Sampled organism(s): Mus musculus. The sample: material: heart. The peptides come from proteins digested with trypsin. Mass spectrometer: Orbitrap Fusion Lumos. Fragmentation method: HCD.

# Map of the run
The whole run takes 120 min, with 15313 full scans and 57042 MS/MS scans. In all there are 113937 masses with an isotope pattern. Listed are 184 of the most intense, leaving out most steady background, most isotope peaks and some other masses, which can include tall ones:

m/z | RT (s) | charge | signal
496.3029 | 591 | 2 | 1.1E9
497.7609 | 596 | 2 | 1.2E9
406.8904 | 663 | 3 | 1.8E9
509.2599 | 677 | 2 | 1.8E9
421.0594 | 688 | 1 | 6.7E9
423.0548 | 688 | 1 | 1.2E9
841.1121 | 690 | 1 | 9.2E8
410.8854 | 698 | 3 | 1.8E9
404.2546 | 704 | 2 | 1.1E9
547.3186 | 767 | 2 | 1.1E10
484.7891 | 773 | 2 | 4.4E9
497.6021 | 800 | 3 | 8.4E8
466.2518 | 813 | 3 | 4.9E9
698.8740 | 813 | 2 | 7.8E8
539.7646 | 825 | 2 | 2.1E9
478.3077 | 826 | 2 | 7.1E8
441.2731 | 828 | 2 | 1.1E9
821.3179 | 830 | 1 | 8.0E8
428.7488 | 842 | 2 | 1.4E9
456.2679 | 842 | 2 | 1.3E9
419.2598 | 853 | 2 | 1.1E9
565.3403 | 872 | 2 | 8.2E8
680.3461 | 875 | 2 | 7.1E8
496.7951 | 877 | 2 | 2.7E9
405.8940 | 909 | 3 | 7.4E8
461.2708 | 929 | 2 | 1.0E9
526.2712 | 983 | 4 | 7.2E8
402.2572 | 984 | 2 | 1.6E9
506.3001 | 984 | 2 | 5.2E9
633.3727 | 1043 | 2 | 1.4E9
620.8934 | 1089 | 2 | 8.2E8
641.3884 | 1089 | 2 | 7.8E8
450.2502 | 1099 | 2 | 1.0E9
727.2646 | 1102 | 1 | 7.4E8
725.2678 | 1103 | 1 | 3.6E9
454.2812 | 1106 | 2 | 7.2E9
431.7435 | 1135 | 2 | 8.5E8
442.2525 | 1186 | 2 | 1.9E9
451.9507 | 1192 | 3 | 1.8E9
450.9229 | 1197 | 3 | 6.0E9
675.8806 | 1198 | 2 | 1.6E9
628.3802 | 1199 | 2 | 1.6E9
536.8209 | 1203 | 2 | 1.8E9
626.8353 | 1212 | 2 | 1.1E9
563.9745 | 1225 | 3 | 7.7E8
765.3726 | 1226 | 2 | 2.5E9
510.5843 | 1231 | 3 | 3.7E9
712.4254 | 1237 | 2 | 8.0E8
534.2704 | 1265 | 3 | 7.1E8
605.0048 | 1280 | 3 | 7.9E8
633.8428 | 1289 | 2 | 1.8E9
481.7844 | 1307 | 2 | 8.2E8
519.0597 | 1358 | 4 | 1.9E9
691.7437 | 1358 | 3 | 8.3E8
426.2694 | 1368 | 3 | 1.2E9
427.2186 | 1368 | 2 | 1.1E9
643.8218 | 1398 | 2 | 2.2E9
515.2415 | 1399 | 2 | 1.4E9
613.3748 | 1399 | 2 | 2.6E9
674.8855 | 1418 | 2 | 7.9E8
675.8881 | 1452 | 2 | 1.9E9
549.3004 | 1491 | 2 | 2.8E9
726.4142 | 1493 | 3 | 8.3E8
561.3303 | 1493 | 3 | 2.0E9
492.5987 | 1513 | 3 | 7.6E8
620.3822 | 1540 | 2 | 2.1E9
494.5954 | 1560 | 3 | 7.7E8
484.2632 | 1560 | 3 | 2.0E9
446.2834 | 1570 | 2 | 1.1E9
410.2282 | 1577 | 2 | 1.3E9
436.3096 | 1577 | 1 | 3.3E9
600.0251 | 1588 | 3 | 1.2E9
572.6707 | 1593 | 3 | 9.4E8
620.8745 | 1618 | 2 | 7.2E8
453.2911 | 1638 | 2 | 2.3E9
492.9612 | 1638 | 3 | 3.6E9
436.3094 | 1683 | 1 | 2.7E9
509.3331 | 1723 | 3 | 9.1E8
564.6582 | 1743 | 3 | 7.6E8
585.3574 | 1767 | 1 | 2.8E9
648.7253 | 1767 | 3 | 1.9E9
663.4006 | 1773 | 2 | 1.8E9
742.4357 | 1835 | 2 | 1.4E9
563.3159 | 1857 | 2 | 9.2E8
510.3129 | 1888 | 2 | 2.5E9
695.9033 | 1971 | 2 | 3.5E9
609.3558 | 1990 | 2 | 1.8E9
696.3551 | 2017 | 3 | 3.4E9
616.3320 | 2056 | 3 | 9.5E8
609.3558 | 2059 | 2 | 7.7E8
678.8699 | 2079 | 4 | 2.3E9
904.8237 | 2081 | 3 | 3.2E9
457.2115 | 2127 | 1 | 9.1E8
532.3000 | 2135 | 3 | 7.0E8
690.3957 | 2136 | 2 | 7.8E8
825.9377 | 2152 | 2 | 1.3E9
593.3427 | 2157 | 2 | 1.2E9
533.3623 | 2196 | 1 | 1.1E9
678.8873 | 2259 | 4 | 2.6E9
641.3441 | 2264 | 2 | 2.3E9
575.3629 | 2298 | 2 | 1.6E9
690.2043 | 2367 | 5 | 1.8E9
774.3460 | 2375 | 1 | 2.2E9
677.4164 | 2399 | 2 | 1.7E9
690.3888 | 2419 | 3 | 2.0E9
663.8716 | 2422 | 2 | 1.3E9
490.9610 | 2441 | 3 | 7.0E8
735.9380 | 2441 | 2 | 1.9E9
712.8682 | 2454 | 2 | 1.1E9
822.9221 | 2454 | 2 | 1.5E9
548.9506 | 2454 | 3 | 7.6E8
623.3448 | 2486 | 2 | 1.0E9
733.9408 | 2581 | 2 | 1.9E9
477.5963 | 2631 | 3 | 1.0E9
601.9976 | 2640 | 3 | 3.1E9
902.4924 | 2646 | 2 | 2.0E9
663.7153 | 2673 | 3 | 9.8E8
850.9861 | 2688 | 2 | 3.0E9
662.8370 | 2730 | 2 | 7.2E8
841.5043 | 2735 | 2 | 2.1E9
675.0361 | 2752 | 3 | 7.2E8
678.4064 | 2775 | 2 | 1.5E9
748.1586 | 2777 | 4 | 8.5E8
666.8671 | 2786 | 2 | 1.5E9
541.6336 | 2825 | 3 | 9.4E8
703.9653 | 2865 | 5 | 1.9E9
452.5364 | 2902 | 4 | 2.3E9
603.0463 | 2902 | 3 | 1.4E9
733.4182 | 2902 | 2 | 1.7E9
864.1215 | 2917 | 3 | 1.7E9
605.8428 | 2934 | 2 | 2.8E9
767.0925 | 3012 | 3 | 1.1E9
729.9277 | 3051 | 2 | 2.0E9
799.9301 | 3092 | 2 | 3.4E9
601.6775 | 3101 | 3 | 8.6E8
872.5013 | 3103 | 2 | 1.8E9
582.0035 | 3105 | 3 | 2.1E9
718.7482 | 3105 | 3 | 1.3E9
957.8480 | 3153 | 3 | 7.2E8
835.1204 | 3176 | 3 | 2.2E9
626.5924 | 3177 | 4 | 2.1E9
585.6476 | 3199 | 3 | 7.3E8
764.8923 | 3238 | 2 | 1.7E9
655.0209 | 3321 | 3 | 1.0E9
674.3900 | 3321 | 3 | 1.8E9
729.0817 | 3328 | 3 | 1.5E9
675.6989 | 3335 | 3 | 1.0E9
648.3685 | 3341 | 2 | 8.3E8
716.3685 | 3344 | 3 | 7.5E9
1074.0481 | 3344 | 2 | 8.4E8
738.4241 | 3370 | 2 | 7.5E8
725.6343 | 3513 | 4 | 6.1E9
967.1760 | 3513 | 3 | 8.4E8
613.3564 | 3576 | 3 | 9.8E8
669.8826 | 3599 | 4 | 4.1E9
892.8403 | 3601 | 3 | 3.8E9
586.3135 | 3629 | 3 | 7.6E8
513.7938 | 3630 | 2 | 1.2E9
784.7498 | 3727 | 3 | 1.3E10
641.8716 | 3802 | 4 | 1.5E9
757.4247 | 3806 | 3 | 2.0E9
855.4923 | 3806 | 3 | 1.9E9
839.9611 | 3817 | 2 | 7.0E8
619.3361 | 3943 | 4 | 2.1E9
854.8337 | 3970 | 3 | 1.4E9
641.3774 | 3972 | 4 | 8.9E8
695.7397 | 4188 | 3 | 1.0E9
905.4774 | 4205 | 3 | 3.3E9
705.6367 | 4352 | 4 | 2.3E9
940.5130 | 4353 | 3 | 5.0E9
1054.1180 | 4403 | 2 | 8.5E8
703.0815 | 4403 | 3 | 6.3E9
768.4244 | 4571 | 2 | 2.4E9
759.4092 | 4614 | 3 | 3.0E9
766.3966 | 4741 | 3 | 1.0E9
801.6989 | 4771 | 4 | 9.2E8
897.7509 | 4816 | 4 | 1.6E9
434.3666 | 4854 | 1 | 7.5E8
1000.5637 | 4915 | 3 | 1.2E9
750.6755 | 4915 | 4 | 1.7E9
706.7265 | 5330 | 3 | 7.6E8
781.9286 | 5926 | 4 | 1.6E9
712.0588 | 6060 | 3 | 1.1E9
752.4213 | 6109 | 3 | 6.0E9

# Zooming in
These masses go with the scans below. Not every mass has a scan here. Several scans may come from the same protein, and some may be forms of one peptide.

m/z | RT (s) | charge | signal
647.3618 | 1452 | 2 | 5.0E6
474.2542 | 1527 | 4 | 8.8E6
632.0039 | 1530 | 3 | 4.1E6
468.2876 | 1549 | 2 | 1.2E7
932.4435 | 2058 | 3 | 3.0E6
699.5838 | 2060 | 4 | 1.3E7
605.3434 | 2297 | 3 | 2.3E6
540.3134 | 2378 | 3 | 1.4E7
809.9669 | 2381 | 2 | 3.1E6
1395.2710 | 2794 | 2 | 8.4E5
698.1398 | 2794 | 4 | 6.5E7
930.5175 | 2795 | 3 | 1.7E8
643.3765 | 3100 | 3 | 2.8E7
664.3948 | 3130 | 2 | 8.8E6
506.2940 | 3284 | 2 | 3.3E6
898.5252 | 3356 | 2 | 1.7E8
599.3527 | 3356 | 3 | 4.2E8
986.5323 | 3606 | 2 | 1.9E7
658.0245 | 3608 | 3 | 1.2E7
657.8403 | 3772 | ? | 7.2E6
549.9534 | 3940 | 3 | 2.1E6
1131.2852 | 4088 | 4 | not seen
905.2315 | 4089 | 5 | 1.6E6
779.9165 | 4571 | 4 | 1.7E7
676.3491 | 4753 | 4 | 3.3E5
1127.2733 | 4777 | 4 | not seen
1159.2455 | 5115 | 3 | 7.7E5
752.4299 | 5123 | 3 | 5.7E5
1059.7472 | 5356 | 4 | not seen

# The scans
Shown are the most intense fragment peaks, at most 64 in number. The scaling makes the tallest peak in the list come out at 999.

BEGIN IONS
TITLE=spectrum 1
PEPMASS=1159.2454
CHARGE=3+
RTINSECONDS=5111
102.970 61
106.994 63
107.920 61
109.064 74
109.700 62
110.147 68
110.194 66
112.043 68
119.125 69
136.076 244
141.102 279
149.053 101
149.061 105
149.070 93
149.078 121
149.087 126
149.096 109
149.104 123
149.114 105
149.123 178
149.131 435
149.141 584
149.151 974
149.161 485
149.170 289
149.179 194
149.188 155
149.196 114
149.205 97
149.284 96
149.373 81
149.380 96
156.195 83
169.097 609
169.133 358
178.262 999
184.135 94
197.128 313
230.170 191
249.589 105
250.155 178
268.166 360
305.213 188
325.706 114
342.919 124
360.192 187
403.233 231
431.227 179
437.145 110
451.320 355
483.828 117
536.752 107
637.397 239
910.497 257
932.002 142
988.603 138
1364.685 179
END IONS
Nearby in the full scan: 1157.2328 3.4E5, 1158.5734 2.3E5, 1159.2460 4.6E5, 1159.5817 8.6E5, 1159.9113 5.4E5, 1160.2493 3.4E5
Best hit: APVYSGSSPVSGYFVDFK[+304.2071]EEDSGEWK[+304.2071]
How sure: highly likely
From: Myomesin 2 (Myom2, Q14BI5)
Fragment assignments: 451.320 (y1); 637.397 (y2); 910.497 (y5); 169.097 (b2); 268.166 (b3); 431.227 (b4); 403.233 (y4-H2O^2); 250.155 (b3-H2O); 141.102 (a2); 360.192 (internal PVY); 136.076 (Imm-Y); 305.213 (whole tag)

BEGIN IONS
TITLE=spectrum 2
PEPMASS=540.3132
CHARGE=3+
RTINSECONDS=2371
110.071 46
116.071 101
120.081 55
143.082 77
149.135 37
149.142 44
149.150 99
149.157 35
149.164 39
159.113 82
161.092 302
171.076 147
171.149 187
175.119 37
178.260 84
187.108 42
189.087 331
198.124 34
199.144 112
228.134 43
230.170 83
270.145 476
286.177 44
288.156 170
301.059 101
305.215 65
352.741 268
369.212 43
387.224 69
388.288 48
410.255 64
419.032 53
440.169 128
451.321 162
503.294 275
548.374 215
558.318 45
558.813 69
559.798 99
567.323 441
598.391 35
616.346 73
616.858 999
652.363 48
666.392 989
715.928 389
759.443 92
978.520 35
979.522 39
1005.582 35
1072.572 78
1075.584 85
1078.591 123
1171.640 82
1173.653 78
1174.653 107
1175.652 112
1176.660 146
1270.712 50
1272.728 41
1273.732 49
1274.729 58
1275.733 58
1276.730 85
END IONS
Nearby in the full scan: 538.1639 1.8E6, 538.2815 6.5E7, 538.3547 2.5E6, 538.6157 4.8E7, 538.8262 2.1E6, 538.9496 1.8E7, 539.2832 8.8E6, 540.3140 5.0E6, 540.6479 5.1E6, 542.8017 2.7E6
Best hit: TSVVVQWDRPK[+304.2071]
How sure: almost certain
From: Myomesin 2 (Myom2, Q14BI5)
Fragment assignments: 451.321 (y1); 548.374 (y2); 352.741 (y3^2); 410.255 (y4^2); 1005.582 (y5); 503.294 (y5^2); 567.323 (y6^2); 616.858 (y7^2); 666.392 (y8^2); 715.928 (y9^2); 759.443 (y10^2); 189.087 (b2); 288.156 (b3); 387.224 (b4); 558.318 (y6-H2O^2); 558.813 (y6-NH3^2); 171.076 (b2-H2O); 270.145 (b3-H2O); 369.212 (b4-H2O); 161.092 (a2); 159.113 (internal SV-CO); 171.149 (internal VV-CO); 187.108 (internal SV); 199.144 (internal VV); 228.134 (internal VQ); 286.177 (internal SVV); 305.215 (whole tag)

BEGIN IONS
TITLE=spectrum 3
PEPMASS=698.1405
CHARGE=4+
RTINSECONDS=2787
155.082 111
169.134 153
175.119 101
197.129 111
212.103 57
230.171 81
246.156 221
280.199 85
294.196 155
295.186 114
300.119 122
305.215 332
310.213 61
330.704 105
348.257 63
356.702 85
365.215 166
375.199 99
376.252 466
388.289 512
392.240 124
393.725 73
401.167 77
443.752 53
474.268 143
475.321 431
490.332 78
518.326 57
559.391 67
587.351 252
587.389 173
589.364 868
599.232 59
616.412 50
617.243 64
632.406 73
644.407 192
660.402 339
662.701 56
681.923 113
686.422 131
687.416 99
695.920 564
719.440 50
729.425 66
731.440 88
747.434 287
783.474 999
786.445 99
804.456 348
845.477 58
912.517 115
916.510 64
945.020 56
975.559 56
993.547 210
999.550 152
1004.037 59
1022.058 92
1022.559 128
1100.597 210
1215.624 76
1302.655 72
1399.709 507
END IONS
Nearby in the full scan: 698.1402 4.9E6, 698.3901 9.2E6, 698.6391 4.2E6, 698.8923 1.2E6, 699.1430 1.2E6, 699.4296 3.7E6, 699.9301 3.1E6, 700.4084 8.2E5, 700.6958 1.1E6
Best hit: [+304.2071]-AVNASGPGK[+304.2071]PSDTSEPVLVEAR
How sure: almost certain
From: Myomesin 2 (Myom2, Q14BI5)
Fragment assignments: 175.119 (y1); 246.156 (y2); 375.199 (y3); 474.268 (y4); 587.351 (y5); 686.422 (y6); 783.474 (y7); 392.240 (y7^2); 912.517 (y8); 999.550 (y9); 1100.597 (y10); 1215.624 (y11); 1302.655 (y12); 1399.709 (y13); 916.510 (y14^2); 945.020 (y15^2); 993.547 (y16^2); 662.701 (y16^3); 1022.058 (y17^2); 376.252 (b1); 475.321 (b2); 589.364 (b3); 660.402 (b4); 747.434 (b5); 804.456 (b6); 695.920 (b9^2); 845.477 (b12^2); 1004.037 (b15^2); 729.425 (b5-H2O); 786.445 (b6-H2O); 348.257 (a1); 632.406 (a4); 719.440 (a5); 155.082 (internal GP); 169.134 (internal PV-CO); 197.129 (internal PV); 212.103 (internal GPG); 300.119 (internal PSD); 310.213 (internal PVL); 401.167 (internal PSDT); 490.332 (internal GK[+304.2071]); 587.389 (internal PGK[+304.2071]); 617.243 (internal PSDTSE); 644.407 (internal GPGK[+304.2071]); 305.215 (whole tag); 1022.559 (y17^2 isotope)

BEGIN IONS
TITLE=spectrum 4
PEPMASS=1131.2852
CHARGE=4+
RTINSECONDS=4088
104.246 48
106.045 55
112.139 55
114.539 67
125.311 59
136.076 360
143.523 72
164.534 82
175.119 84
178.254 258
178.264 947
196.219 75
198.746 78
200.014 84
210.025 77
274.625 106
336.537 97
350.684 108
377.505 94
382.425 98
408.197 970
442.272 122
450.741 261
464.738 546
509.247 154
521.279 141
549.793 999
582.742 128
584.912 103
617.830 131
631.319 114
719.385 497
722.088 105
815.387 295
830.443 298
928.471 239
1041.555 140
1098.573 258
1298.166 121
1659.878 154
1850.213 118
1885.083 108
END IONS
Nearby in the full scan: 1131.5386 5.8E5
Best hit: [+304.2071]-HEEDLLGYYVDC[+57.0215]C[+57.0215]VAGTNM[+15.9949]WEPC[+57.0215]NHK[+304.2071]PIGYNR
How sure: highly likely
From: Myomesin 2 (Myom2, Q14BI5)
Fragment assignments: 175.119 (y1); 509.247 (y4); 719.385 (y6); 1659.878 (y11); 830.443 (y11^2); 442.272 (b1); 350.684 (b3^2); 815.387 (b4); 408.197 (b4^2); 928.471 (b5); 464.738 (b5^2); 1041.555 (b6); 521.279 (b6^2); 1098.573 (b7); 549.793 (b7^2); 631.319 (b8^2); 136.076 (Imm-Y)

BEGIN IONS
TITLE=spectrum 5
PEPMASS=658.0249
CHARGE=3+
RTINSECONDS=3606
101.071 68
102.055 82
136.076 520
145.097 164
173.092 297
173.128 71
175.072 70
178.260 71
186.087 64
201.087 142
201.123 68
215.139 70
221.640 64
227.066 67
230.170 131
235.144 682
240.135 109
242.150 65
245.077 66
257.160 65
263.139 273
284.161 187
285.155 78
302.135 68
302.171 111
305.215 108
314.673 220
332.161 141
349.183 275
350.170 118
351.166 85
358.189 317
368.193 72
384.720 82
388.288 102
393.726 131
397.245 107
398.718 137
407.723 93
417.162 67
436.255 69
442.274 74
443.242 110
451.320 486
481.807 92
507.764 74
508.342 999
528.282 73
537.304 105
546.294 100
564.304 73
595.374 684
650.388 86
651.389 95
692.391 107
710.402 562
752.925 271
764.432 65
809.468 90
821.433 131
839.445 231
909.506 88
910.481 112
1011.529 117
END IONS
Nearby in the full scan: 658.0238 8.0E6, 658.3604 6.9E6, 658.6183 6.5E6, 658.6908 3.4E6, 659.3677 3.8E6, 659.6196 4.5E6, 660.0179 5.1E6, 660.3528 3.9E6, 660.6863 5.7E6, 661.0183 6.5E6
Best hit: YVSLTIQGVTAEDSGK[+304.2071]
How sure: almost certain
From: Myomesin 2 (Myom2, Q14BI5)
Fragment assignments: 451.320 (y1); 508.342 (y2); 595.374 (y3); 710.402 (y4); 839.445 (y5); 910.481 (y6); 1011.529 (y7); 263.139 (b2); 350.170 (b3); 564.304 (b5); 692.391 (y4-H2O); 821.433 (y5-H2O); 332.161 (b3-H2O); 546.294 (b5-H2O); 235.144 (a2); 145.097 (internal TA-CO); 173.092 (internal TA); 173.128 (internal SL-CO); 186.087 (internal QG); 201.087 (internal AE); 201.123 (internal SL); 215.139 (internal LT); 227.066 (internal ED-H2O); 242.150 (internal IQ); 245.077 (internal ED); 284.161 (internal SLT-H2O); 285.155 (internal QGV); 302.135 (internal TAE); 302.171 (internal SLT); 417.162 (internal TAED); 101.071 (Imm-Q); 102.055 (Imm-E); 136.076 (Imm-Y); 305.215 (whole tag)

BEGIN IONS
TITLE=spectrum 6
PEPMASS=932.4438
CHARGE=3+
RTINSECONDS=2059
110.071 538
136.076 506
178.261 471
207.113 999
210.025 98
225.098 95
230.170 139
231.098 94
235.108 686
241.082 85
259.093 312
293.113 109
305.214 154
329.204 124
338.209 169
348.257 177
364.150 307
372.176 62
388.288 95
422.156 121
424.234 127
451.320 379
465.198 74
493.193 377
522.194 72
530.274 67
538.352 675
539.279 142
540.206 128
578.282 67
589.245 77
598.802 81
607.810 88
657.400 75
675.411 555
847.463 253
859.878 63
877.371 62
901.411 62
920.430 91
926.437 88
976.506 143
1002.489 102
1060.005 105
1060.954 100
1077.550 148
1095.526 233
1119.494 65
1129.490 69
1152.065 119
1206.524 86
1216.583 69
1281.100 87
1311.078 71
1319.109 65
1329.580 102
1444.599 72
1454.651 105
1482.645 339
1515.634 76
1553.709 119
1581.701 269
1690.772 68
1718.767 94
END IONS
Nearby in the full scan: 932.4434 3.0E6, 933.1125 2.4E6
Best hit: AYEEIADEERFEVHTEGDHSK[+304.2071]
How sure: almost certain
From: Myomesin 2 (Myom2, Q14BI5)
Fragment assignments: 451.320 (y1); 538.352 (y2); 675.411 (y3); 338.209 (y3^2); 847.463 (y5); 424.234 (y5^2); 976.506 (y6); 1077.550 (y7); 539.279 (y7^2); 607.810 (y8^2); 1002.489 (y14^2); 1060.005 (y15^2); 1095.526 (y16^2); 1152.065 (y17^2); 1216.583 (y18^2); 1281.100 (y19^2); 235.108 (b2); 364.150 (b3); 493.193 (b4); 1206.524 (b10); 1482.645 (b12); 1581.701 (b13); 1718.767 (b14); 859.878 (b14^2); 1060.954 (b18^2); 1129.490 (b19^2); 657.400 (y3-H2O); 329.204 (y3-H2O^2); 530.274 (y7-H2O^2); 598.802 (y8-H2O^2); 901.411 (b15-H2O^2); 207.113 (a2); 465.198 (a4); 1454.651 (a12); 1553.709 (a13); 1690.772 (a14); 926.437 (p-H2O^3); 225.098 (internal HS); 231.098 (internal TE); 241.082 (internal EE-H2O); 259.093 (internal EE); 293.113 (internal YE); 372.176 (internal EEI); 422.156 (internal YEE); 110.071 (Imm-H); 136.076 (Imm-Y); 305.214 (whole tag)

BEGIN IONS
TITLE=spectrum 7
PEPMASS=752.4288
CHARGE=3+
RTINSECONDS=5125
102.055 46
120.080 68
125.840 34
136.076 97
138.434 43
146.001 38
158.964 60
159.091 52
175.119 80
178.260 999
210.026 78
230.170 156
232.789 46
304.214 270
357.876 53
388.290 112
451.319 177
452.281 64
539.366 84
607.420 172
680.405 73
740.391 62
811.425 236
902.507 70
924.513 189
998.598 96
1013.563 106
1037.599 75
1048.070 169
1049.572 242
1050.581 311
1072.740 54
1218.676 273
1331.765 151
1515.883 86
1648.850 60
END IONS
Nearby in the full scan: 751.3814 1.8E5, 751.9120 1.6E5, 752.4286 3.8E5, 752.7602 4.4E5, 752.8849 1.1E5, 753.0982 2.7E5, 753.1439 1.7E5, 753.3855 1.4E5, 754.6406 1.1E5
Best hit: [+304.2071]-FSGGSAIIGYYLDK[+304.2071]R
How sure: almost certain
From: Myomesin 2 (Myom2, Q14BI5)
Fragment assignments: 175.119 (y1); 607.420 (y2); 304.214 (y2^2); 998.598 (y5); 1218.676 (y7); 1331.765 (y8); 1515.883 (y10); 902.507 (y14^2); 452.281 (b1); 740.391 (b5); 811.425 (b6); 924.513 (b7); 1037.599 (b8); 1648.850 (b13); 120.080 (Imm-F); 136.076 (Imm-Y)

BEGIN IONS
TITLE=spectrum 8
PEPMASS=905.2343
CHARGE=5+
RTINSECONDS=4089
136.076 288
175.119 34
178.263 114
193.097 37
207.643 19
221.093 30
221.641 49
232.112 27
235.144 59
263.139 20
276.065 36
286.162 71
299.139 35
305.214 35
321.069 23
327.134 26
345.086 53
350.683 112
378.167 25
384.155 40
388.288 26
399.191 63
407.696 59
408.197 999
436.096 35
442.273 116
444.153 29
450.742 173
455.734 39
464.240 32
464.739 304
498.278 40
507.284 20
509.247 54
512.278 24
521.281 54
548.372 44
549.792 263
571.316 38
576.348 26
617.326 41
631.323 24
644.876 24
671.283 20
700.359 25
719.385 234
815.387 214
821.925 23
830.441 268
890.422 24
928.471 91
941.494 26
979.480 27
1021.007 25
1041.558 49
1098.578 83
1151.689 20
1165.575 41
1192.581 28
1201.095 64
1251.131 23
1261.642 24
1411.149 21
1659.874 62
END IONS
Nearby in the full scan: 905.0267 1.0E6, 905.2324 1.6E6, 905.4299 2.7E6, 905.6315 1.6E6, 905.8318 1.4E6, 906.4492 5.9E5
Same neutral mass as scan 4, in a different charge state and at about the same time. The peaks in common include scan 4's b7, b7^2, b8^2, y1, y4, y6, y11 and y11^2.
Best hit: [+304.2071]-HEEDLLGYYVDC[+57.0215]C[+57.0215]VAGTNM[+15.9949]WEPC[+57.0215]NHK[+304.2071]PIGYNR
How sure: highly likely
From: Myomesin 2 (Myom2, Q14BI5)
Fragment assignments: 175.119 (y1); 509.247 (y4); 719.385 (y6); 1151.689 (y7); 576.348 (y7^2); 644.876 (y8^2); 1659.874 (y11); 830.441 (y11^2); 442.273 (b1); 221.641 (b1^2); 571.316 (b2); 286.162 (b2^2); 700.359 (b3); 350.683 (b3^2); 815.387 (b4); 408.197 (b4^2); 928.471 (b5); 464.739 (b5^2); 1041.558 (b6); 521.281 (b6^2); 1098.578 (b7); 549.792 (b7^2); 1261.642 (b8); 631.323 (b8^2); 821.925 (y11-NH3^2); 979.480 (y13-NH3^2); 399.191 (b4-H2O^2); 455.734 (b5-H2O^2); 512.278 (b6-H2O^2); 193.097 (internal GY-CO); 221.093 (internal GY); 235.144 (internal YV-CO); 263.139 (internal YV); 276.065 (internal DC[+57.0215]); 299.139 (internal YY-CO); 321.069 (internal C[+57.0215]C[+57.0215]); 327.134 (internal YY); 378.167 (internal YVD); 384.155 (internal GYY); 436.096 (internal DC[+57.0215]C[+57.0215]); 941.494 (internal PC[+57.0215]NHK[+304.2071]); 136.076 (Imm-Y); 305.214 (whole tag)

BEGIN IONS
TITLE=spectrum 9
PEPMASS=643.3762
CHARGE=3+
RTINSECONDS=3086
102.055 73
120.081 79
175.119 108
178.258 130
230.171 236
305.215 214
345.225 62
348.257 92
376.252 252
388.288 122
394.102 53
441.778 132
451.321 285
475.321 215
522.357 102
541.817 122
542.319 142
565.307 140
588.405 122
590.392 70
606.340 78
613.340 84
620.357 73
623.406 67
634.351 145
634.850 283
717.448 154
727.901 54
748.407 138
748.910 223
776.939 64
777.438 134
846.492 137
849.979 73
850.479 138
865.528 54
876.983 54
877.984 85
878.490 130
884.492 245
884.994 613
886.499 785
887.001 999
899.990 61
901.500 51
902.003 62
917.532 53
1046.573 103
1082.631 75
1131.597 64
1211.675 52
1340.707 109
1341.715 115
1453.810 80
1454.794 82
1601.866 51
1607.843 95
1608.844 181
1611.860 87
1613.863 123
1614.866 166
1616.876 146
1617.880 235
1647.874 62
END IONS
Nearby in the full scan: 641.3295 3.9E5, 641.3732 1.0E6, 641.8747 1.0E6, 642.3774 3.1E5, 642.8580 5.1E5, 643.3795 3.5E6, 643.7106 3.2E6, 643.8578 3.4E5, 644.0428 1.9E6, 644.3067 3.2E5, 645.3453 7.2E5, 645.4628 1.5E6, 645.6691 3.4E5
Best hit: [+304.2071]-AVLEEAEFQRK[+304.2071]
How sure: almost certain
From: Myomesin 2 (Myom2, Q14BI5)
Fragment assignments: 451.321 (y1); 441.778 (y4^2); 1082.631 (y6); 541.817 (y6^2); 1211.675 (y7); 606.340 (y7^2); 1340.707 (y8); 1453.810 (y9); 776.939 (y10^2); 376.252 (b1); 475.321 (b2); 588.405 (b3); 717.448 (b4); 846.492 (b5); 917.532 (b6); 1046.573 (b7); 590.392 (y2-NH3); 865.528 (y4-NH3); 348.257 (a1); 102.055 (Imm-E); 120.081 (Imm-F); 305.215 (whole tag); 542.319 (y6^2 isotope); 1341.715 (y8 isotope)

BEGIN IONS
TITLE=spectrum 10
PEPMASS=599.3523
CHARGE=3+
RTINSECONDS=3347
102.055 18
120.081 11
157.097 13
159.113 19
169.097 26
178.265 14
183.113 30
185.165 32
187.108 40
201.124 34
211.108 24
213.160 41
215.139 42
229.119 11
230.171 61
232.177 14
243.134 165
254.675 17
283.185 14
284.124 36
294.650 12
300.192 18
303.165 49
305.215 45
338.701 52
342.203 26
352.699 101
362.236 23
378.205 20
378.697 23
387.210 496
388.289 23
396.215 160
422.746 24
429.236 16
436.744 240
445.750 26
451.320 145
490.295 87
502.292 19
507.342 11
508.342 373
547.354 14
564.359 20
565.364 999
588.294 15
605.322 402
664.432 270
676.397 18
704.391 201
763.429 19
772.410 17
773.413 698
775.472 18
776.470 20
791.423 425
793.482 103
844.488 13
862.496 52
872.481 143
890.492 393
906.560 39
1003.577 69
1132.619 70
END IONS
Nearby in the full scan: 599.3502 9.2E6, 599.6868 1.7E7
Best hit: [+304.2071]-GQDVSVLEVGGK[+304.2071]
How sure: almost certain
From: Myomesin 2 (Myom2, Q14BI5)
Fragment assignments: 451.320 (y1); 508.342 (y2); 254.675 (y2^2); 565.364 (y3); 283.185 (y3^2); 664.432 (y4); 793.482 (y5); 906.560 (y6); 362.236 (b1); 490.295 (b2); 605.322 (b3); 704.391 (b4); 791.423 (b5); 890.492 (b6); 1003.577 (b7); 1132.619 (b8); 547.354 (y3-H2O); 775.472 (y5-H2O); 588.294 (b3-NH3); 773.413 (b5-H2O); 872.481 (b6-H2O); 676.397 (a4); 763.429 (a5); 862.496 (a6); 157.097 (internal VG); 159.113 (internal VS-CO); 169.097 (internal VS-H2O); 185.165 (internal VL-CO); 187.108 (internal VS); 201.124 (internal EV-CO); 211.108 (internal EV-H2O); 213.160 (internal VL); 215.139 (internal LE-CO); 229.119 (internal EV); 243.134 (internal LE); 300.192 (internal SVL); 342.203 (internal VLE); 429.236 (internal SVLE); 102.055 (Imm-E); 305.215 (whole tag)

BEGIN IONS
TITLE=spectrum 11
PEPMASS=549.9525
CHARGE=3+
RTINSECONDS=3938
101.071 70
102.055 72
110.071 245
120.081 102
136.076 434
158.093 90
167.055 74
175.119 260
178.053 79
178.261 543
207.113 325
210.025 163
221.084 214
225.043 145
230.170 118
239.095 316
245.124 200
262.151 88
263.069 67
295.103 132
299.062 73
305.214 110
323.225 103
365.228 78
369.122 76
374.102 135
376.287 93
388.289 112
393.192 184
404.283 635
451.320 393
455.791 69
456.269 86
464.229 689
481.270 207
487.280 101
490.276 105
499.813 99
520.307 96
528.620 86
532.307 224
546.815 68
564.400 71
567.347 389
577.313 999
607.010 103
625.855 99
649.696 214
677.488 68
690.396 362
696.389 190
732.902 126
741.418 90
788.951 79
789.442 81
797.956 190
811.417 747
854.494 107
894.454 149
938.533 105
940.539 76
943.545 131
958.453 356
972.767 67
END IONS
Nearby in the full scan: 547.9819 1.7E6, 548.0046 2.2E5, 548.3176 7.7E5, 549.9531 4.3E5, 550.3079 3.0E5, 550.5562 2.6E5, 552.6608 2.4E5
Best hit: [+304.2071]-VYEDM[+15.9949]ILAMSR
How sure: almost certain
From: Myomesin 2 (Myom2, Q14BI5)
Fragment assignments: 175.119 (y1); 262.151 (y2); 393.192 (y3); 464.229 (y4); 577.313 (y5); 690.396 (y6); 404.283 (b1); 567.347 (b2); 696.389 (b3); 811.417 (b4); 958.453 (b5); 158.093 (y1-NH3); 245.124 (y2-NH3); 894.454 (b5-CH4SO); 376.287 (a1); 528.620 (p-CH4SO^3); 263.069 (internal DM[+15.9949]); 102.055 (Imm-E); 136.076 (Imm-Y); 305.214 (whole tag)

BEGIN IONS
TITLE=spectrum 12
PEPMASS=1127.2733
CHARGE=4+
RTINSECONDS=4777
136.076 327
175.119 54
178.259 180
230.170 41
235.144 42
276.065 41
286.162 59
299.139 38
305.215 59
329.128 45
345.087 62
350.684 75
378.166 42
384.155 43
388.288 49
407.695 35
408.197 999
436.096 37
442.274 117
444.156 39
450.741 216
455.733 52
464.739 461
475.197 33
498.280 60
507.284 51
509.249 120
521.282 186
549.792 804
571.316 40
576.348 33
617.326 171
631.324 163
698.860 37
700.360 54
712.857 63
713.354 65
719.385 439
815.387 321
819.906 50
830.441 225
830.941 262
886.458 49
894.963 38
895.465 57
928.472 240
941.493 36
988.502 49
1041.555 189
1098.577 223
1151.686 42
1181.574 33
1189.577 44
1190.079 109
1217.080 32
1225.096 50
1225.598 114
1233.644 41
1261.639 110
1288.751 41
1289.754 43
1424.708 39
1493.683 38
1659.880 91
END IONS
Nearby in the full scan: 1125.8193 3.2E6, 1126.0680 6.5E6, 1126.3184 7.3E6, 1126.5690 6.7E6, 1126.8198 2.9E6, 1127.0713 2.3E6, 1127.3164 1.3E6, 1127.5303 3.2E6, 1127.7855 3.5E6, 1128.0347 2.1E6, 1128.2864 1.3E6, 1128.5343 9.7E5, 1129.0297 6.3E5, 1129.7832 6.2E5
Against scan 4, the neutral mass is about 16.05 Da lighter. Shared peaks include that scan's b7, b7^2, b8^2, y1, y4, y6, y11 and y11^2.
Best hit: [+304.2071]-HEEDLLGYYVDC[+57.0215]C[+57.0215]VAGTNMWEPC[+57.0215]NHK[+304.2071]PIGYNR
How sure: highly likely
From: Myomesin 2 (Myom2, Q14BI5)
Fragment assignments: 175.119 (y1); 509.249 (y4); 719.385 (y6); 1151.686 (y7); 576.348 (y7^2); 1288.751 (y8); 1659.880 (y11); 830.441 (y11^2); 894.963 (y12^2); 1189.577 (y17^2); 1225.096 (y18^2); 442.274 (b1); 571.316 (b2); 286.162 (b2^2); 700.360 (b3); 350.684 (b3^2); 815.387 (b4); 408.197 (b4^2); 928.472 (b5); 464.739 (b5^2); 1041.555 (b6); 521.282 (b6^2); 1098.577 (b7); 549.792 (b7^2); 1261.639 (b8); 631.324 (b8^2); 1424.708 (b9); 712.857 (b9^2); 819.906 (b11^2); 455.733 (b5-H2O^2); 1233.644 (a8); 276.065 (internal DC[+57.0215]); 378.166 (internal YVD); 384.155 (internal GYY); 436.096 (internal DC[+57.0215]C[+57.0215]); 941.493 (internal PC[+57.0215]NHK[+304.2071]); 136.076 (Imm-Y); 305.215 (whole tag); 713.354 (b9^2 isotope); 830.941 (y11^2 isotope); 895.465 (y12^2 isotope); 1190.079 (y17^2 isotope); 1225.598 (y18^2 isotope); 1289.754 (y8 isotope)

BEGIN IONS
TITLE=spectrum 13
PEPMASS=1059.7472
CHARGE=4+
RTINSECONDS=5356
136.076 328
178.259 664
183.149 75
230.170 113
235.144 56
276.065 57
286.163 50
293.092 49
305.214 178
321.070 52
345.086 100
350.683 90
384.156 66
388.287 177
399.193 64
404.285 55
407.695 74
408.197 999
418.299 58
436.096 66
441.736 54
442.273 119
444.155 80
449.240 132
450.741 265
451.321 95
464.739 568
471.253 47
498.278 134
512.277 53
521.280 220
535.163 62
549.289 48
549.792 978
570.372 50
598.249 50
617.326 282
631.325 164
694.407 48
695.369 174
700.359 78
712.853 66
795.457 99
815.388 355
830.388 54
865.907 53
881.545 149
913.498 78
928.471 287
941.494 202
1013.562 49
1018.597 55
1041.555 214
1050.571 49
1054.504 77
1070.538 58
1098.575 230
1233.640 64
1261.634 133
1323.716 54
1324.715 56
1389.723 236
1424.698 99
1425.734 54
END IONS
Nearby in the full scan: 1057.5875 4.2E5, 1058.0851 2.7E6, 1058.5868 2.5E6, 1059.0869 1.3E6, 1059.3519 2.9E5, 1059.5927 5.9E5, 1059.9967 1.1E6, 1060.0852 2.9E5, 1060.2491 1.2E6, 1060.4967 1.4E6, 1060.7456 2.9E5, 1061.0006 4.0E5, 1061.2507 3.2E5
Compared with scan 12, the neutral mass is about 270.10 Da lighter. Shared peaks include scan 12's b6, b6^2, b7, b7^2, b8, b8^2, b9 and b9^2. Moved by the same mass, divided by the ion's charge: scan 12's y17^2 to 1054.504 (y15^2 here).
Best hit: [+304.2071]-HEEDLLGYYVDC[+57.0215]C[+57.0215]VAGTNMWEPC[+57.0215]NHK[+304.2071]PIGY
How sure: highly likely
From: Myomesin 2 (Myom2, Q14BI5)
Fragment assignments: 449.240 (y4); 881.545 (y5); 1018.597 (y6); 1389.723 (y9); 695.369 (y9^2); 1054.504 (y15^2); 442.273 (b1); 286.163 (b2^2); 700.359 (b3); 350.683 (b3^2); 815.388 (b4); 408.197 (b4^2); 928.471 (b5); 464.739 (b5^2); 1041.555 (b6); 521.280 (b6^2); 1098.575 (b7); 549.792 (b7^2); 1261.634 (b8); 631.325 (b8^2); 1424.698 (b9); 712.853 (b9^2); 399.193 (b4-H2O^2); 512.277 (b6-H2O^2); 1013.562 (a6); 1233.640 (a8); 276.065 (internal DC[+57.0215]); 321.070 (internal C[+57.0215]C[+57.0215]); 384.156 (internal GYY); 436.096 (internal DC[+57.0215]C[+57.0215]); 535.163 (internal VDC[+57.0215]C[+57.0215]); 570.372 (internal HK[+304.2071]); 941.494 (internal PC[+57.0215]NHK[+304.2071]); 136.076 (Imm-Y); 305.214 (whole tag)

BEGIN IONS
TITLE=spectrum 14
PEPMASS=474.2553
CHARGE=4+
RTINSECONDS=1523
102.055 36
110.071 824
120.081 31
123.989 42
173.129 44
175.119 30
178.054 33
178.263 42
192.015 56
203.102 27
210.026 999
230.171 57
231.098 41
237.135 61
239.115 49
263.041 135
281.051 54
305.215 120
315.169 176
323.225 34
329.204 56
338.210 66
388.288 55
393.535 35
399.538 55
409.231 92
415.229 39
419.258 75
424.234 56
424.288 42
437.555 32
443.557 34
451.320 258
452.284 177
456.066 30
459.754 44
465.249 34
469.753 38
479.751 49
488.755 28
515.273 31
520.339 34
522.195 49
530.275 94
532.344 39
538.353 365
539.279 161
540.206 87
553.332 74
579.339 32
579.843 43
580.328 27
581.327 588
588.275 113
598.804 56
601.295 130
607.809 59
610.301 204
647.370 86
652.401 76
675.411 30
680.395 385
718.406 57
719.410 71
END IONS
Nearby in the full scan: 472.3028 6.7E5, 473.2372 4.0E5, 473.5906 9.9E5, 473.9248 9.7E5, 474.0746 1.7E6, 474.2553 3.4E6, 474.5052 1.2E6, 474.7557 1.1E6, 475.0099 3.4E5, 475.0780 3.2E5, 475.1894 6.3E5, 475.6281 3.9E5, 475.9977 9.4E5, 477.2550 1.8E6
Compared with scan 6, this peptide measures about 901.32 Da lighter. Shared peaks include that scan's y1, y2, y3, y3^2, y5^2, y7^2 and y8^2. Shifted by that mass, divided by the ion's charge: that scan's b12 to 581.327 (b2 here), b13 to 680.395 (b3 here), b14^2 to 409.231 (b4^2 here), b18^2 to 610.301 (b8^2 here).
Best hit: [+304.2071]-FEVHTEGDHSK[+304.2071]
How sure: almost certain
From: Myomesin 2 (Myom2, Q14BI5)
Fragment assignments: 451.320 (y1); 538.353 (y2); 675.411 (y3); 338.210 (y3^2); 424.234 (y5^2); 488.755 (y6^2); 539.279 (y7^2); 607.809 (y8^2); 452.284 (b1); 581.327 (b2); 680.395 (b3); 409.231 (b4^2); 459.754 (b5^2); 610.301 (b8^2); 520.339 (y2-H2O); 329.204 (y3-H2O^2); 415.229 (y5-H2O^2); 479.751 (y6-H2O^2); 530.275 (y7-H2O^2); 598.804 (y8-H2O^2); 515.273 (b6-H2O^2); 601.295 (b8-H2O^2); 424.288 (a1); 553.332 (a2); 652.401 (a3); 469.753 (p-H2O^4); 203.102 (internal TE-CO); 231.098 (internal TE); 237.135 (internal VH); 239.115 (internal HT); 102.055 (Imm-E); 110.071 (Imm-H); 120.081 (Imm-F); 305.215 (whole tag)

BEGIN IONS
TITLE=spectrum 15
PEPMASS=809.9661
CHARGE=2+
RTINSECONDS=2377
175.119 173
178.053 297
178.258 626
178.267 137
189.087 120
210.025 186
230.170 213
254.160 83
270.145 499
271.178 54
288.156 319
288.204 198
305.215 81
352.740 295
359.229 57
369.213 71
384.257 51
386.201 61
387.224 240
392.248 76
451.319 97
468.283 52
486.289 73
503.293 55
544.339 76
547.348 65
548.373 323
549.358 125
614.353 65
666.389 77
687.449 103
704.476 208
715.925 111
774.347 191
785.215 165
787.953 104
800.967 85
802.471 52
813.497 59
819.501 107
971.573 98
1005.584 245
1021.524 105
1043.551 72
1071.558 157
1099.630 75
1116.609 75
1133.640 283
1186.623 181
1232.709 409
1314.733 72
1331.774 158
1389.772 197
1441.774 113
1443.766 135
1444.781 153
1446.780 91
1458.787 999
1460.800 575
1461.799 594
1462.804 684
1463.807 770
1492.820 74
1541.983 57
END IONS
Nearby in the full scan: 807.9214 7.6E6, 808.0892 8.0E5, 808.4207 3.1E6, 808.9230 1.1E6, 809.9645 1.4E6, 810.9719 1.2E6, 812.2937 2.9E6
The same neutral mass as scan 2, at another charge and at about the same time. The peaks in common include that scan's b3, b4, y1, y2, y5, y5^2, y8^2 and y9^2.
Best hit: TSVVVQWDRPK[+304.2071]
How sure: almost certain
From: Myomesin 2 (Myom2, Q14BI5)
Fragment assignments: 451.319 (y1); 548.373 (y2); 704.476 (y3); 819.501 (y4); 1005.584 (y5); 503.293 (y5^2); 1133.640 (y6); 1232.709 (y7); 1331.774 (y8); 666.389 (y8^2); 715.925 (y9^2); 189.087 (b2); 288.156 (b3); 387.224 (b4); 486.289 (b5); 614.353 (b6); 1071.558 (b9); 687.449 (y3-NH3); 802.471 (y4-NH3); 1116.609 (y6-NH3); 270.145 (b3-H2O); 369.213 (b4-H2O); 468.283 (b5-H2O); 359.229 (a4); 800.967 (p-H2O^2); 305.215 (whole tag)

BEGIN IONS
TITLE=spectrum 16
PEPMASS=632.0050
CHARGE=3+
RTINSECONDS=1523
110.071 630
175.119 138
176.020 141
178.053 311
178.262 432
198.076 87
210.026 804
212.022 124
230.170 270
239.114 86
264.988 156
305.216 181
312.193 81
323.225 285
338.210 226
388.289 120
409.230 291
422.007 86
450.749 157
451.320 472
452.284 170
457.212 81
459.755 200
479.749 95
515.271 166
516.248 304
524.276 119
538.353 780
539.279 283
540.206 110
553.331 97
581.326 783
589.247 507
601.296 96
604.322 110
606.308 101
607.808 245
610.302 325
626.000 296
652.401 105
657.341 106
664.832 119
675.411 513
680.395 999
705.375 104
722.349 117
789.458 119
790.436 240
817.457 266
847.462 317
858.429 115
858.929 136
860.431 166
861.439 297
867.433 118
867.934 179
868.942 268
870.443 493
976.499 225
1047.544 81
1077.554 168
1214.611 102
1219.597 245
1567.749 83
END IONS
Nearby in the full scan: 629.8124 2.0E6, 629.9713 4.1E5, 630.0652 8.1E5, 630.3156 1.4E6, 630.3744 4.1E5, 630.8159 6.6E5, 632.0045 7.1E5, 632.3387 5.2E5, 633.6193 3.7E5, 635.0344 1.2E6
Same neutral mass as scan 14, at another charge and at about the same time. Shared peaks include that scan's b5^2, b8^2, y1, y2, y3, y3^2, y7^2 and y8^2.
Best hit: [+304.2071]-FEVHTEGDHSK[+304.2071]
How sure: almost certain
From: Myomesin 2 (Myom2, Q14BI5)
Fragment assignments: 451.320 (y1); 538.353 (y2); 675.411 (y3); 338.210 (y3^2); 790.436 (y4); 847.462 (y5); 976.499 (y6); 1077.554 (y7); 539.279 (y7^2); 1214.611 (y8); 607.808 (y8^2); 657.341 (y9^2); 452.284 (b1); 581.326 (b2); 680.395 (b3); 817.457 (b4); 409.230 (b4^2); 459.755 (b5^2); 1047.544 (b6); 524.276 (b6^2); 1219.597 (b8); 610.302 (b8^2); 722.349 (b10^2); 479.749 (y6-H2O^2); 450.749 (b5-H2O^2); 515.271 (b6-H2O^2); 601.296 (b8-H2O^2); 553.331 (a2); 652.401 (a3); 789.458 (a4); 626.000 (p-H2O^3); 239.114 (internal HT); 110.071 (Imm-H); 305.216 (whole tag)

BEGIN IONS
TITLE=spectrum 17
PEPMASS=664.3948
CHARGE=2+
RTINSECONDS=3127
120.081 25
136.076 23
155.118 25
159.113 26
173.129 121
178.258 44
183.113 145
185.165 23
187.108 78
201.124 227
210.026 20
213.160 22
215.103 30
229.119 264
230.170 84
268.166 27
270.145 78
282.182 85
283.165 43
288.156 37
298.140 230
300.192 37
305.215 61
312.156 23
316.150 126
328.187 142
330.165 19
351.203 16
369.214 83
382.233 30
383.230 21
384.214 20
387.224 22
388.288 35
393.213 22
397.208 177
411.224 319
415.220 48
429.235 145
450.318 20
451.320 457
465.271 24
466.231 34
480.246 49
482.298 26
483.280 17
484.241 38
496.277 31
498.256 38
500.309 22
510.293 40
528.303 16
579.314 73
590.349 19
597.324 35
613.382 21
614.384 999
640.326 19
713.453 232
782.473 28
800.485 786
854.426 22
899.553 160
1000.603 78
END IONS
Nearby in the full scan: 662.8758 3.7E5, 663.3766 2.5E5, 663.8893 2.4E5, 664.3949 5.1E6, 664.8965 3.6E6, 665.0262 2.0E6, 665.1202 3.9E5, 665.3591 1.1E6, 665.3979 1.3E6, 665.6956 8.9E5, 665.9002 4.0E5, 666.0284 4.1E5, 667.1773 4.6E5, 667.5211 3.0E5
Best hit: IDVTVSVYK[+304.2071]
How sure: almost certain
From: Myomesin 2 (Myom2, Q14BI5)
Fragment assignments: 451.320 (y1); 614.384 (y2); 713.453 (y3); 800.485 (y4); 899.553 (y5); 1000.603 (y6); 229.119 (b2); 328.187 (b3); 429.235 (b4); 528.303 (b5); 782.473 (y4-H2O); 411.224 (b4-H2O); 510.293 (b5-H2O); 597.324 (b6-H2O); 201.124 (a2); 300.192 (a3); 500.309 (a5); 159.113 (internal VS-CO); 187.108 (internal VS); 215.103 (internal DV); 270.145 (internal TVS-H2O); 288.156 (internal TVS); 298.140 (internal DVT-H2O); 316.150 (internal DVT); 387.224 (internal VTVS); 415.220 (internal DVTV); 136.076 (Imm-Y); 305.215 (whole tag)

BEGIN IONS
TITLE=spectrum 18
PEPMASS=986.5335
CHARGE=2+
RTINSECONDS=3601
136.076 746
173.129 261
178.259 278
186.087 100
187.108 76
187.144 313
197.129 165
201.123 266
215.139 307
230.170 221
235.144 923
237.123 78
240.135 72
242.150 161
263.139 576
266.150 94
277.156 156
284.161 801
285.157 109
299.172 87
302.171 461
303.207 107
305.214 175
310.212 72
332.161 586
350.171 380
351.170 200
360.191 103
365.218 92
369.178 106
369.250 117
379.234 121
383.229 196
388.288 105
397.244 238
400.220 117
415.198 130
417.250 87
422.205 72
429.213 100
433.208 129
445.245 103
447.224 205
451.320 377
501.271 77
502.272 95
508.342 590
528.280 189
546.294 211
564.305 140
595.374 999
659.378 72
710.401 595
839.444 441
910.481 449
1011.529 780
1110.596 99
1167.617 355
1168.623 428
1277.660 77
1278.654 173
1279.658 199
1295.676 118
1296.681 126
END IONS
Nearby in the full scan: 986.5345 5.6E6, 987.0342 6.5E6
Same neutral mass as scan 5, in a different charge state and at about the same time. The peaks in common include scan 5's b5, y1, y2, y3, y4, y5, y6 and y7.
Best hit: YVSLTIQGVTAEDSGK[+304.2071]
How sure: almost certain
From: Myomesin 2 (Myom2, Q14BI5)
Fragment assignments: 451.320 (y1); 508.342 (y2); 595.374 (y3); 710.401 (y4); 839.444 (y5); 910.481 (y6); 1011.529 (y7); 1110.596 (y8); 1167.617 (y9); 1295.676 (y10); 263.139 (b2); 350.171 (b3); 564.305 (b5); 1277.660 (y10-H2O); 1278.654 (y10-NH3); 332.161 (b3-H2O); 445.245 (b4-H2O); 546.294 (b5-H2O); 659.378 (b6-H2O); 235.144 (a2); 173.129 (internal SL-CO); 186.087 (internal QG); 187.108 (internal VS); 187.144 (internal LT-CO); 197.129 (internal LT-H2O); 201.123 (internal SL); 215.139 (internal LT); 242.150 (internal IQ); 284.161 (internal SLT-H2O); 285.157 (internal QGV); 299.172 (internal IQG); 302.171 (internal SLT); 400.220 (internal TIQG); 136.076 (Imm-Y); 305.214 (whole tag); 1168.623 (y9 isotope); 1279.658 (y10-NH3 isotope); 1296.681 (y10 isotope)

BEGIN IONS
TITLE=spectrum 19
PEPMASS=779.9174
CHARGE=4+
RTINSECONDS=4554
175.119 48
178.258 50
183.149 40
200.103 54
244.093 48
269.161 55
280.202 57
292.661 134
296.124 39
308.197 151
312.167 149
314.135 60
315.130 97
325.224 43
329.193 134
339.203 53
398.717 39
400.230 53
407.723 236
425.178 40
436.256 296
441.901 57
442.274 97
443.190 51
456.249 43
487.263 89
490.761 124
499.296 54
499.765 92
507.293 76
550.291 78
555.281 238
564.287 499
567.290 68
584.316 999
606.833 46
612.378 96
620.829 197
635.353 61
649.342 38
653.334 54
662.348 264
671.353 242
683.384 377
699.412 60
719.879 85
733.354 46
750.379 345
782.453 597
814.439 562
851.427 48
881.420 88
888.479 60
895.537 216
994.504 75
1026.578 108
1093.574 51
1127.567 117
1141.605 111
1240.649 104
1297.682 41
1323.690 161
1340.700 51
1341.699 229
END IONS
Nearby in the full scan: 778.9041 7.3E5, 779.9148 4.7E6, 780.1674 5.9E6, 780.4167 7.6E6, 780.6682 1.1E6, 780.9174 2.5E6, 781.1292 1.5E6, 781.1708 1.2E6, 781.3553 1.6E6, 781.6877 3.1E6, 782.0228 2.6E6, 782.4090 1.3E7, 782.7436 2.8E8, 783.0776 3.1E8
Best hit: [+304.2071]-HGLSDPSEITPPIQAQDMIVVPSAPGR
How sure: almost certain
From: Myomesin 2 (Myom2, Q14BI5)
Fragment assignments: 175.119 (y1); 329.193 (y3); 400.230 (y4); 487.263 (y5); 584.316 (y6); 292.661 (y6^2); 683.384 (y7); 782.453 (y8); 895.537 (y9); 1026.578 (y10); 1141.605 (y11); 1340.700 (y13); 888.479 (y17^2); 442.274 (b1); 499.296 (b2); 612.378 (b3); 699.412 (b4); 814.439 (b5); 407.723 (b5^2); 456.249 (b6^2); 499.765 (b7^2); 1127.567 (b8); 564.287 (b8^2); 1240.649 (b9); 620.829 (b9^2); 1341.699 (b10); 671.353 (b10^2); 719.879 (b11^2); 312.167 (y3-NH3); 567.290 (y6-NH3); 398.717 (b5-H2O^2); 490.761 (b7-H2O^2); 555.281 (b8-H2O^2); 1323.690 (b10-H2O); 662.348 (b10-H2O^2); 200.103 (internal QA); 244.093 (internal QD); 296.124 (internal PSE-H2O); 308.197 (internal PPI); 314.135 (internal PSE); 315.130 (internal AQD); 339.203 (internal PIQ); 436.256 (internal PPIQ); 443.190 (internal QAQD); 507.293 (internal PPIQA); 635.353 (internal PPIQAQ)

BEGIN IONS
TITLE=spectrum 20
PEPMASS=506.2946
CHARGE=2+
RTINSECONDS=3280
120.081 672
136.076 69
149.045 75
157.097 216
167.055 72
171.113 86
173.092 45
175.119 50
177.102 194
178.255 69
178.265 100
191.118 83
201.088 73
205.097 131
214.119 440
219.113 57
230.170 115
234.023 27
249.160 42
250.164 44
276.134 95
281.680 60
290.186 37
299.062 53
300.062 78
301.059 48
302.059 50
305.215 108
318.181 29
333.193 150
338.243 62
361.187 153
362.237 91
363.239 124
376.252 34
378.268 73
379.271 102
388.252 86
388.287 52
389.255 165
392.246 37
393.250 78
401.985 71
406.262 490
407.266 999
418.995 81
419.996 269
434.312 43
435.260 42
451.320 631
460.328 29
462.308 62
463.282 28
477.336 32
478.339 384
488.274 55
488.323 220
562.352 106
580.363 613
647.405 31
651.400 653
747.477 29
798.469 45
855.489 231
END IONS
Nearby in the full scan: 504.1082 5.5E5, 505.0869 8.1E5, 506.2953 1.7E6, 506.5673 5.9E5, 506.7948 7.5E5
Best hit: AAAFAEK[+304.2071]
How sure: almost certain
From: Myomesin 2 (Myom2, Q14BI5)
Fragment assignments: 451.320 (y1); 580.363 (y2); 651.400 (y3); 798.469 (y4); 435.260 (y5^2); 214.119 (b3); 361.187 (b4); 562.352 (y2-H2O); 333.193 (a4); 120.081 (Imm-F); 305.215 (whole tag)

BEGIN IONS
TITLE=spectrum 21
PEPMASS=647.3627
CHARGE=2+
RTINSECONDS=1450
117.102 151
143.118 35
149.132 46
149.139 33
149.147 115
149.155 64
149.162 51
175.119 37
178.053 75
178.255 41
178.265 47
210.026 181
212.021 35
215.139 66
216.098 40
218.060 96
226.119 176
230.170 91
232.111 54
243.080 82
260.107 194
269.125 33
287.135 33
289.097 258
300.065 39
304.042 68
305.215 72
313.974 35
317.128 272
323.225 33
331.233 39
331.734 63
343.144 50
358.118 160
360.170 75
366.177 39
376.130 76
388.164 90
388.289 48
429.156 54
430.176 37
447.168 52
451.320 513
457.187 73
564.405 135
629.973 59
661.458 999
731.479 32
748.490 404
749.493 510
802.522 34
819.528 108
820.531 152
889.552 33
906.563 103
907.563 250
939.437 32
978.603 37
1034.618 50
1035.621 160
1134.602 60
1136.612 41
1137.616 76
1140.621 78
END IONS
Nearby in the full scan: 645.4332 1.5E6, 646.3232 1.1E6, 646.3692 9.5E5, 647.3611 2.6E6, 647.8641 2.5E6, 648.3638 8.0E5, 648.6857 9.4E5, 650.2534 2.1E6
Best hit: VC[+57.0215]GASASPLK[+304.2071]
How sure: almost certain
From: Myomesin 2 (Myom2, Q14BI5)
Fragment assignments: 451.320 (y1); 564.405 (y2); 661.458 (y3); 748.490 (y4); 819.528 (y5); 906.563 (y6); 1034.618 (y8); 260.107 (b2); 317.128 (b3); 388.164 (b4); 457.187 (b5-H2O); 232.111 (a2); 360.170 (a4); 216.098 (internal GAS); 218.060 (internal C[+57.0215]G); 287.135 (internal GASA); 289.097 (internal C[+57.0215]GA); 376.130 (internal C[+57.0215]GAS); 305.215 (whole tag)

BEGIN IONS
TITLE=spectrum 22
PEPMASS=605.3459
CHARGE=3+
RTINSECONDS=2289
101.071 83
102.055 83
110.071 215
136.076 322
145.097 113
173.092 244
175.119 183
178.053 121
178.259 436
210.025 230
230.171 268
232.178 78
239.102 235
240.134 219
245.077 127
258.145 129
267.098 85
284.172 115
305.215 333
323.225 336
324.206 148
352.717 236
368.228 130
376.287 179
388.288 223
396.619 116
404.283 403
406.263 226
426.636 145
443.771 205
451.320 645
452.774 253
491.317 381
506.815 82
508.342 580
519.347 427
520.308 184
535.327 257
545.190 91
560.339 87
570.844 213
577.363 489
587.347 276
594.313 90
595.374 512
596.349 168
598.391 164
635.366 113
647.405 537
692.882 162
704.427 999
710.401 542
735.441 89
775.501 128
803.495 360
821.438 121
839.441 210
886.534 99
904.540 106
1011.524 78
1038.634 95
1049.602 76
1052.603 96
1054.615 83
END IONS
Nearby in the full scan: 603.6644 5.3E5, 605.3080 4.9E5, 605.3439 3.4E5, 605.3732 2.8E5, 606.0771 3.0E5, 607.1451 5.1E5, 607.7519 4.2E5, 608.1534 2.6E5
Compared with scan 18, the neutral mass is about 158.04 Da lighter. The peaks in common include that scan's y1, y2, y3, y4, y5 and y7. Moved by the same mass: that scan's b5 to 406.263 (b1 here).
Best hit: [+304.2071]-TIQGVTAEDSGK[+304.2071]
How sure: almost certain
From: Myomesin 2 (Myom2, Q14BI5)
Fragment assignments: 451.320 (y1); 508.342 (y2); 595.374 (y3); 710.401 (y4); 839.441 (y5); 1011.524 (y7); 406.263 (b1); 519.347 (b2); 647.405 (b3); 704.427 (b4); 803.495 (b5); 904.540 (b6); 491.317 (y2-NH3); 577.363 (y3-H2O); 821.438 (y5-H2O); 886.534 (b6-H2O); 775.501 (a5); 145.097 (internal TA-CO); 173.092 (internal TA); 240.134 (internal GVT-H2O); 245.077 (internal ED); 258.145 (internal GVT); 101.071 (Imm-Q); 102.055 (Imm-E); 305.215 (whole tag)

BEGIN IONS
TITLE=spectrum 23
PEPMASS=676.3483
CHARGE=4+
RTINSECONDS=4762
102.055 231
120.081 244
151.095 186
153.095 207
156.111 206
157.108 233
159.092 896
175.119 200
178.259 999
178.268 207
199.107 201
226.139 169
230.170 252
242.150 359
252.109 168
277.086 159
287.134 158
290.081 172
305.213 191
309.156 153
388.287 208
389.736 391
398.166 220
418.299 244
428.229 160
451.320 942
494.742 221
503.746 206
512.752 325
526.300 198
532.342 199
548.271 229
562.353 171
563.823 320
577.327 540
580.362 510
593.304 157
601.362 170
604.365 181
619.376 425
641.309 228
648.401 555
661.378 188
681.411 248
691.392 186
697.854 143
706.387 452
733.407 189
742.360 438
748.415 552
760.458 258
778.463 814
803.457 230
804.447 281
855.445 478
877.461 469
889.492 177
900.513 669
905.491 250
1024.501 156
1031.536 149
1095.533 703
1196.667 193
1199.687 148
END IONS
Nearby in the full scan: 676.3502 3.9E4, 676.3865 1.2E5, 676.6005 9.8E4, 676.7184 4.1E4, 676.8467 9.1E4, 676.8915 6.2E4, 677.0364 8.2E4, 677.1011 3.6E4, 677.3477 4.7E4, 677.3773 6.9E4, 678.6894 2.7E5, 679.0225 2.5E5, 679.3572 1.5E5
Best hit: [+304.2071]-IGGSEEM[+15.9949]AWLQIC[+57.0215]EPTEK[+304.2071]
How sure: almost certain
From: Myomesin 2 (Myom2, Q14BI5)
Fragment assignments: 451.320 (y1); 580.362 (y2); 681.411 (y3); 778.463 (y4); 389.736 (y4^2); 418.299 (b1); 532.342 (b3); 619.376 (b4); 748.415 (b5); 877.461 (b6); 1024.501 (b7); 1095.533 (b8); 562.353 (y2-H2O); 760.458 (y4-H2O); 889.492 (y5-H2O); 601.362 (b4-H2O); 1031.536 (b8-CH4SO); 428.229 (internal WLQ); 102.055 (Imm-E); 159.092 (Imm-W); 305.213 (whole tag)

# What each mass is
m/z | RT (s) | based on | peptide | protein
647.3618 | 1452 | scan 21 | VC[+57.0215]GASASPLK[+304.2071] | Myom2
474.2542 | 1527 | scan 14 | [+304.2071]-FEVHTEGDHSK[+304.2071] | Myom2
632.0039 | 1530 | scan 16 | [+304.2071]-FEVHTEGDHSK[+304.2071] | Myom2
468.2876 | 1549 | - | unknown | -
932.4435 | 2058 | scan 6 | AYEEIADEERFEVHTEGDHSK[+304.2071] | Myom2
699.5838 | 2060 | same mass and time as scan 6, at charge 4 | AYEEIADEERFEVHTEGDHSK[+304.2071] | Myom2
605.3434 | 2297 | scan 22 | [+304.2071]-TIQGVTAEDSGK[+304.2071] | Myom2
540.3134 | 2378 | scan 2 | TSVVVQWDRPK[+304.2071] | Myom2
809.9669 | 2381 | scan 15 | TSVVVQWDRPK[+304.2071] | Myom2
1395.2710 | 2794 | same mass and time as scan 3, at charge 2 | [+304.2071]-AVNASGPGK[+304.2071]PSDTSEPVLVEAR | Myom2
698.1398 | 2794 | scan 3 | [+304.2071]-AVNASGPGK[+304.2071]PSDTSEPVLVEAR | Myom2
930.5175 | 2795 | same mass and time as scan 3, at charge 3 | [+304.2071]-AVNASGPGK[+304.2071]PSDTSEPVLVEAR | Myom2
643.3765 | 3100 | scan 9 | [+304.2071]-AVLEEAEFQRK[+304.2071] | Myom2
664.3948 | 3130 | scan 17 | IDVTVSVYK[+304.2071] | Myom2
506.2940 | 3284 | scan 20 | AAAFAEK[+304.2071] | Myom2
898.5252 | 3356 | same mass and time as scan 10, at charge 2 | [+304.2071]-GQDVSVLEVGGK[+304.2071] | Myom2
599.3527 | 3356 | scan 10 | [+304.2071]-GQDVSVLEVGGK[+304.2071] | Myom2
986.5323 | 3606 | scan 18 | YVSLTIQGVTAEDSGK[+304.2071] | Myom2
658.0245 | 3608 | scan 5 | YVSLTIQGVTAEDSGK[+304.2071] | Myom2
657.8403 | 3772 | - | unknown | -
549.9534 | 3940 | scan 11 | [+304.2071]-VYEDM[+15.9949]ILAMSR | Myom2
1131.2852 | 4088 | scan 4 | [+304.2071]-HEEDLLGYYVDC[+57.0215]C[+57.0215]VAGTNM[+15.9949]WEPC[+57.0215]NHK[+304.2071]PIGYNR | Myom2
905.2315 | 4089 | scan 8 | [+304.2071]-HEEDLLGYYVDC[+57.0215]C[+57.0215]VAGTNM[+15.9949]WEPC[+57.0215]NHK[+304.2071]PIGYNR | Myom2
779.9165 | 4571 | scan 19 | [+304.2071]-HGLSDPSEITPPIQAQDMIVVPSAPGR | Myom2
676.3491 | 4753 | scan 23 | [+304.2071]-IGGSEEM[+15.9949]AWLQIC[+57.0215]EPTEK[+304.2071] | Myom2
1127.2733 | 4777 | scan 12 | [+304.2071]-HEEDLLGYYVDC[+57.0215]C[+57.0215]VAGTNMWEPC[+57.0215]NHK[+304.2071]PIGYNR | Myom2
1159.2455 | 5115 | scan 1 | APVYSGSSPVSGYFVDFK[+304.2071]EEDSGEWK[+304.2071] | Myom2
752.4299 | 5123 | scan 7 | [+304.2071]-FSGGSAIIGYYLDK[+304.2071]R | Myom2
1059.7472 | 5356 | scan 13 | [+304.2071]-HEEDLLGYYVDC[+57.0215]C[+57.0215]VAGTNMWEPC[+57.0215]NHK[+304.2071]PIGY | Myom2

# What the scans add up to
- Scans 1, 2, 3, 4, 5, 6, 7, 8, 9, 10, 11, 12, 13, 14, 15, 16, 17, 18, 19, 20, 21, 22 and 23: 18 peptides of Myomesin 2 (Myom2, Q14BI5). These scans cover residues 591-617, 626-668, 736-750, 835-860, 889-910, 946-966, 1112-1122, 1207-1239, 1279-1296, 1335-1341, 1400-1415 and 1429-1437 of its 1463 residues.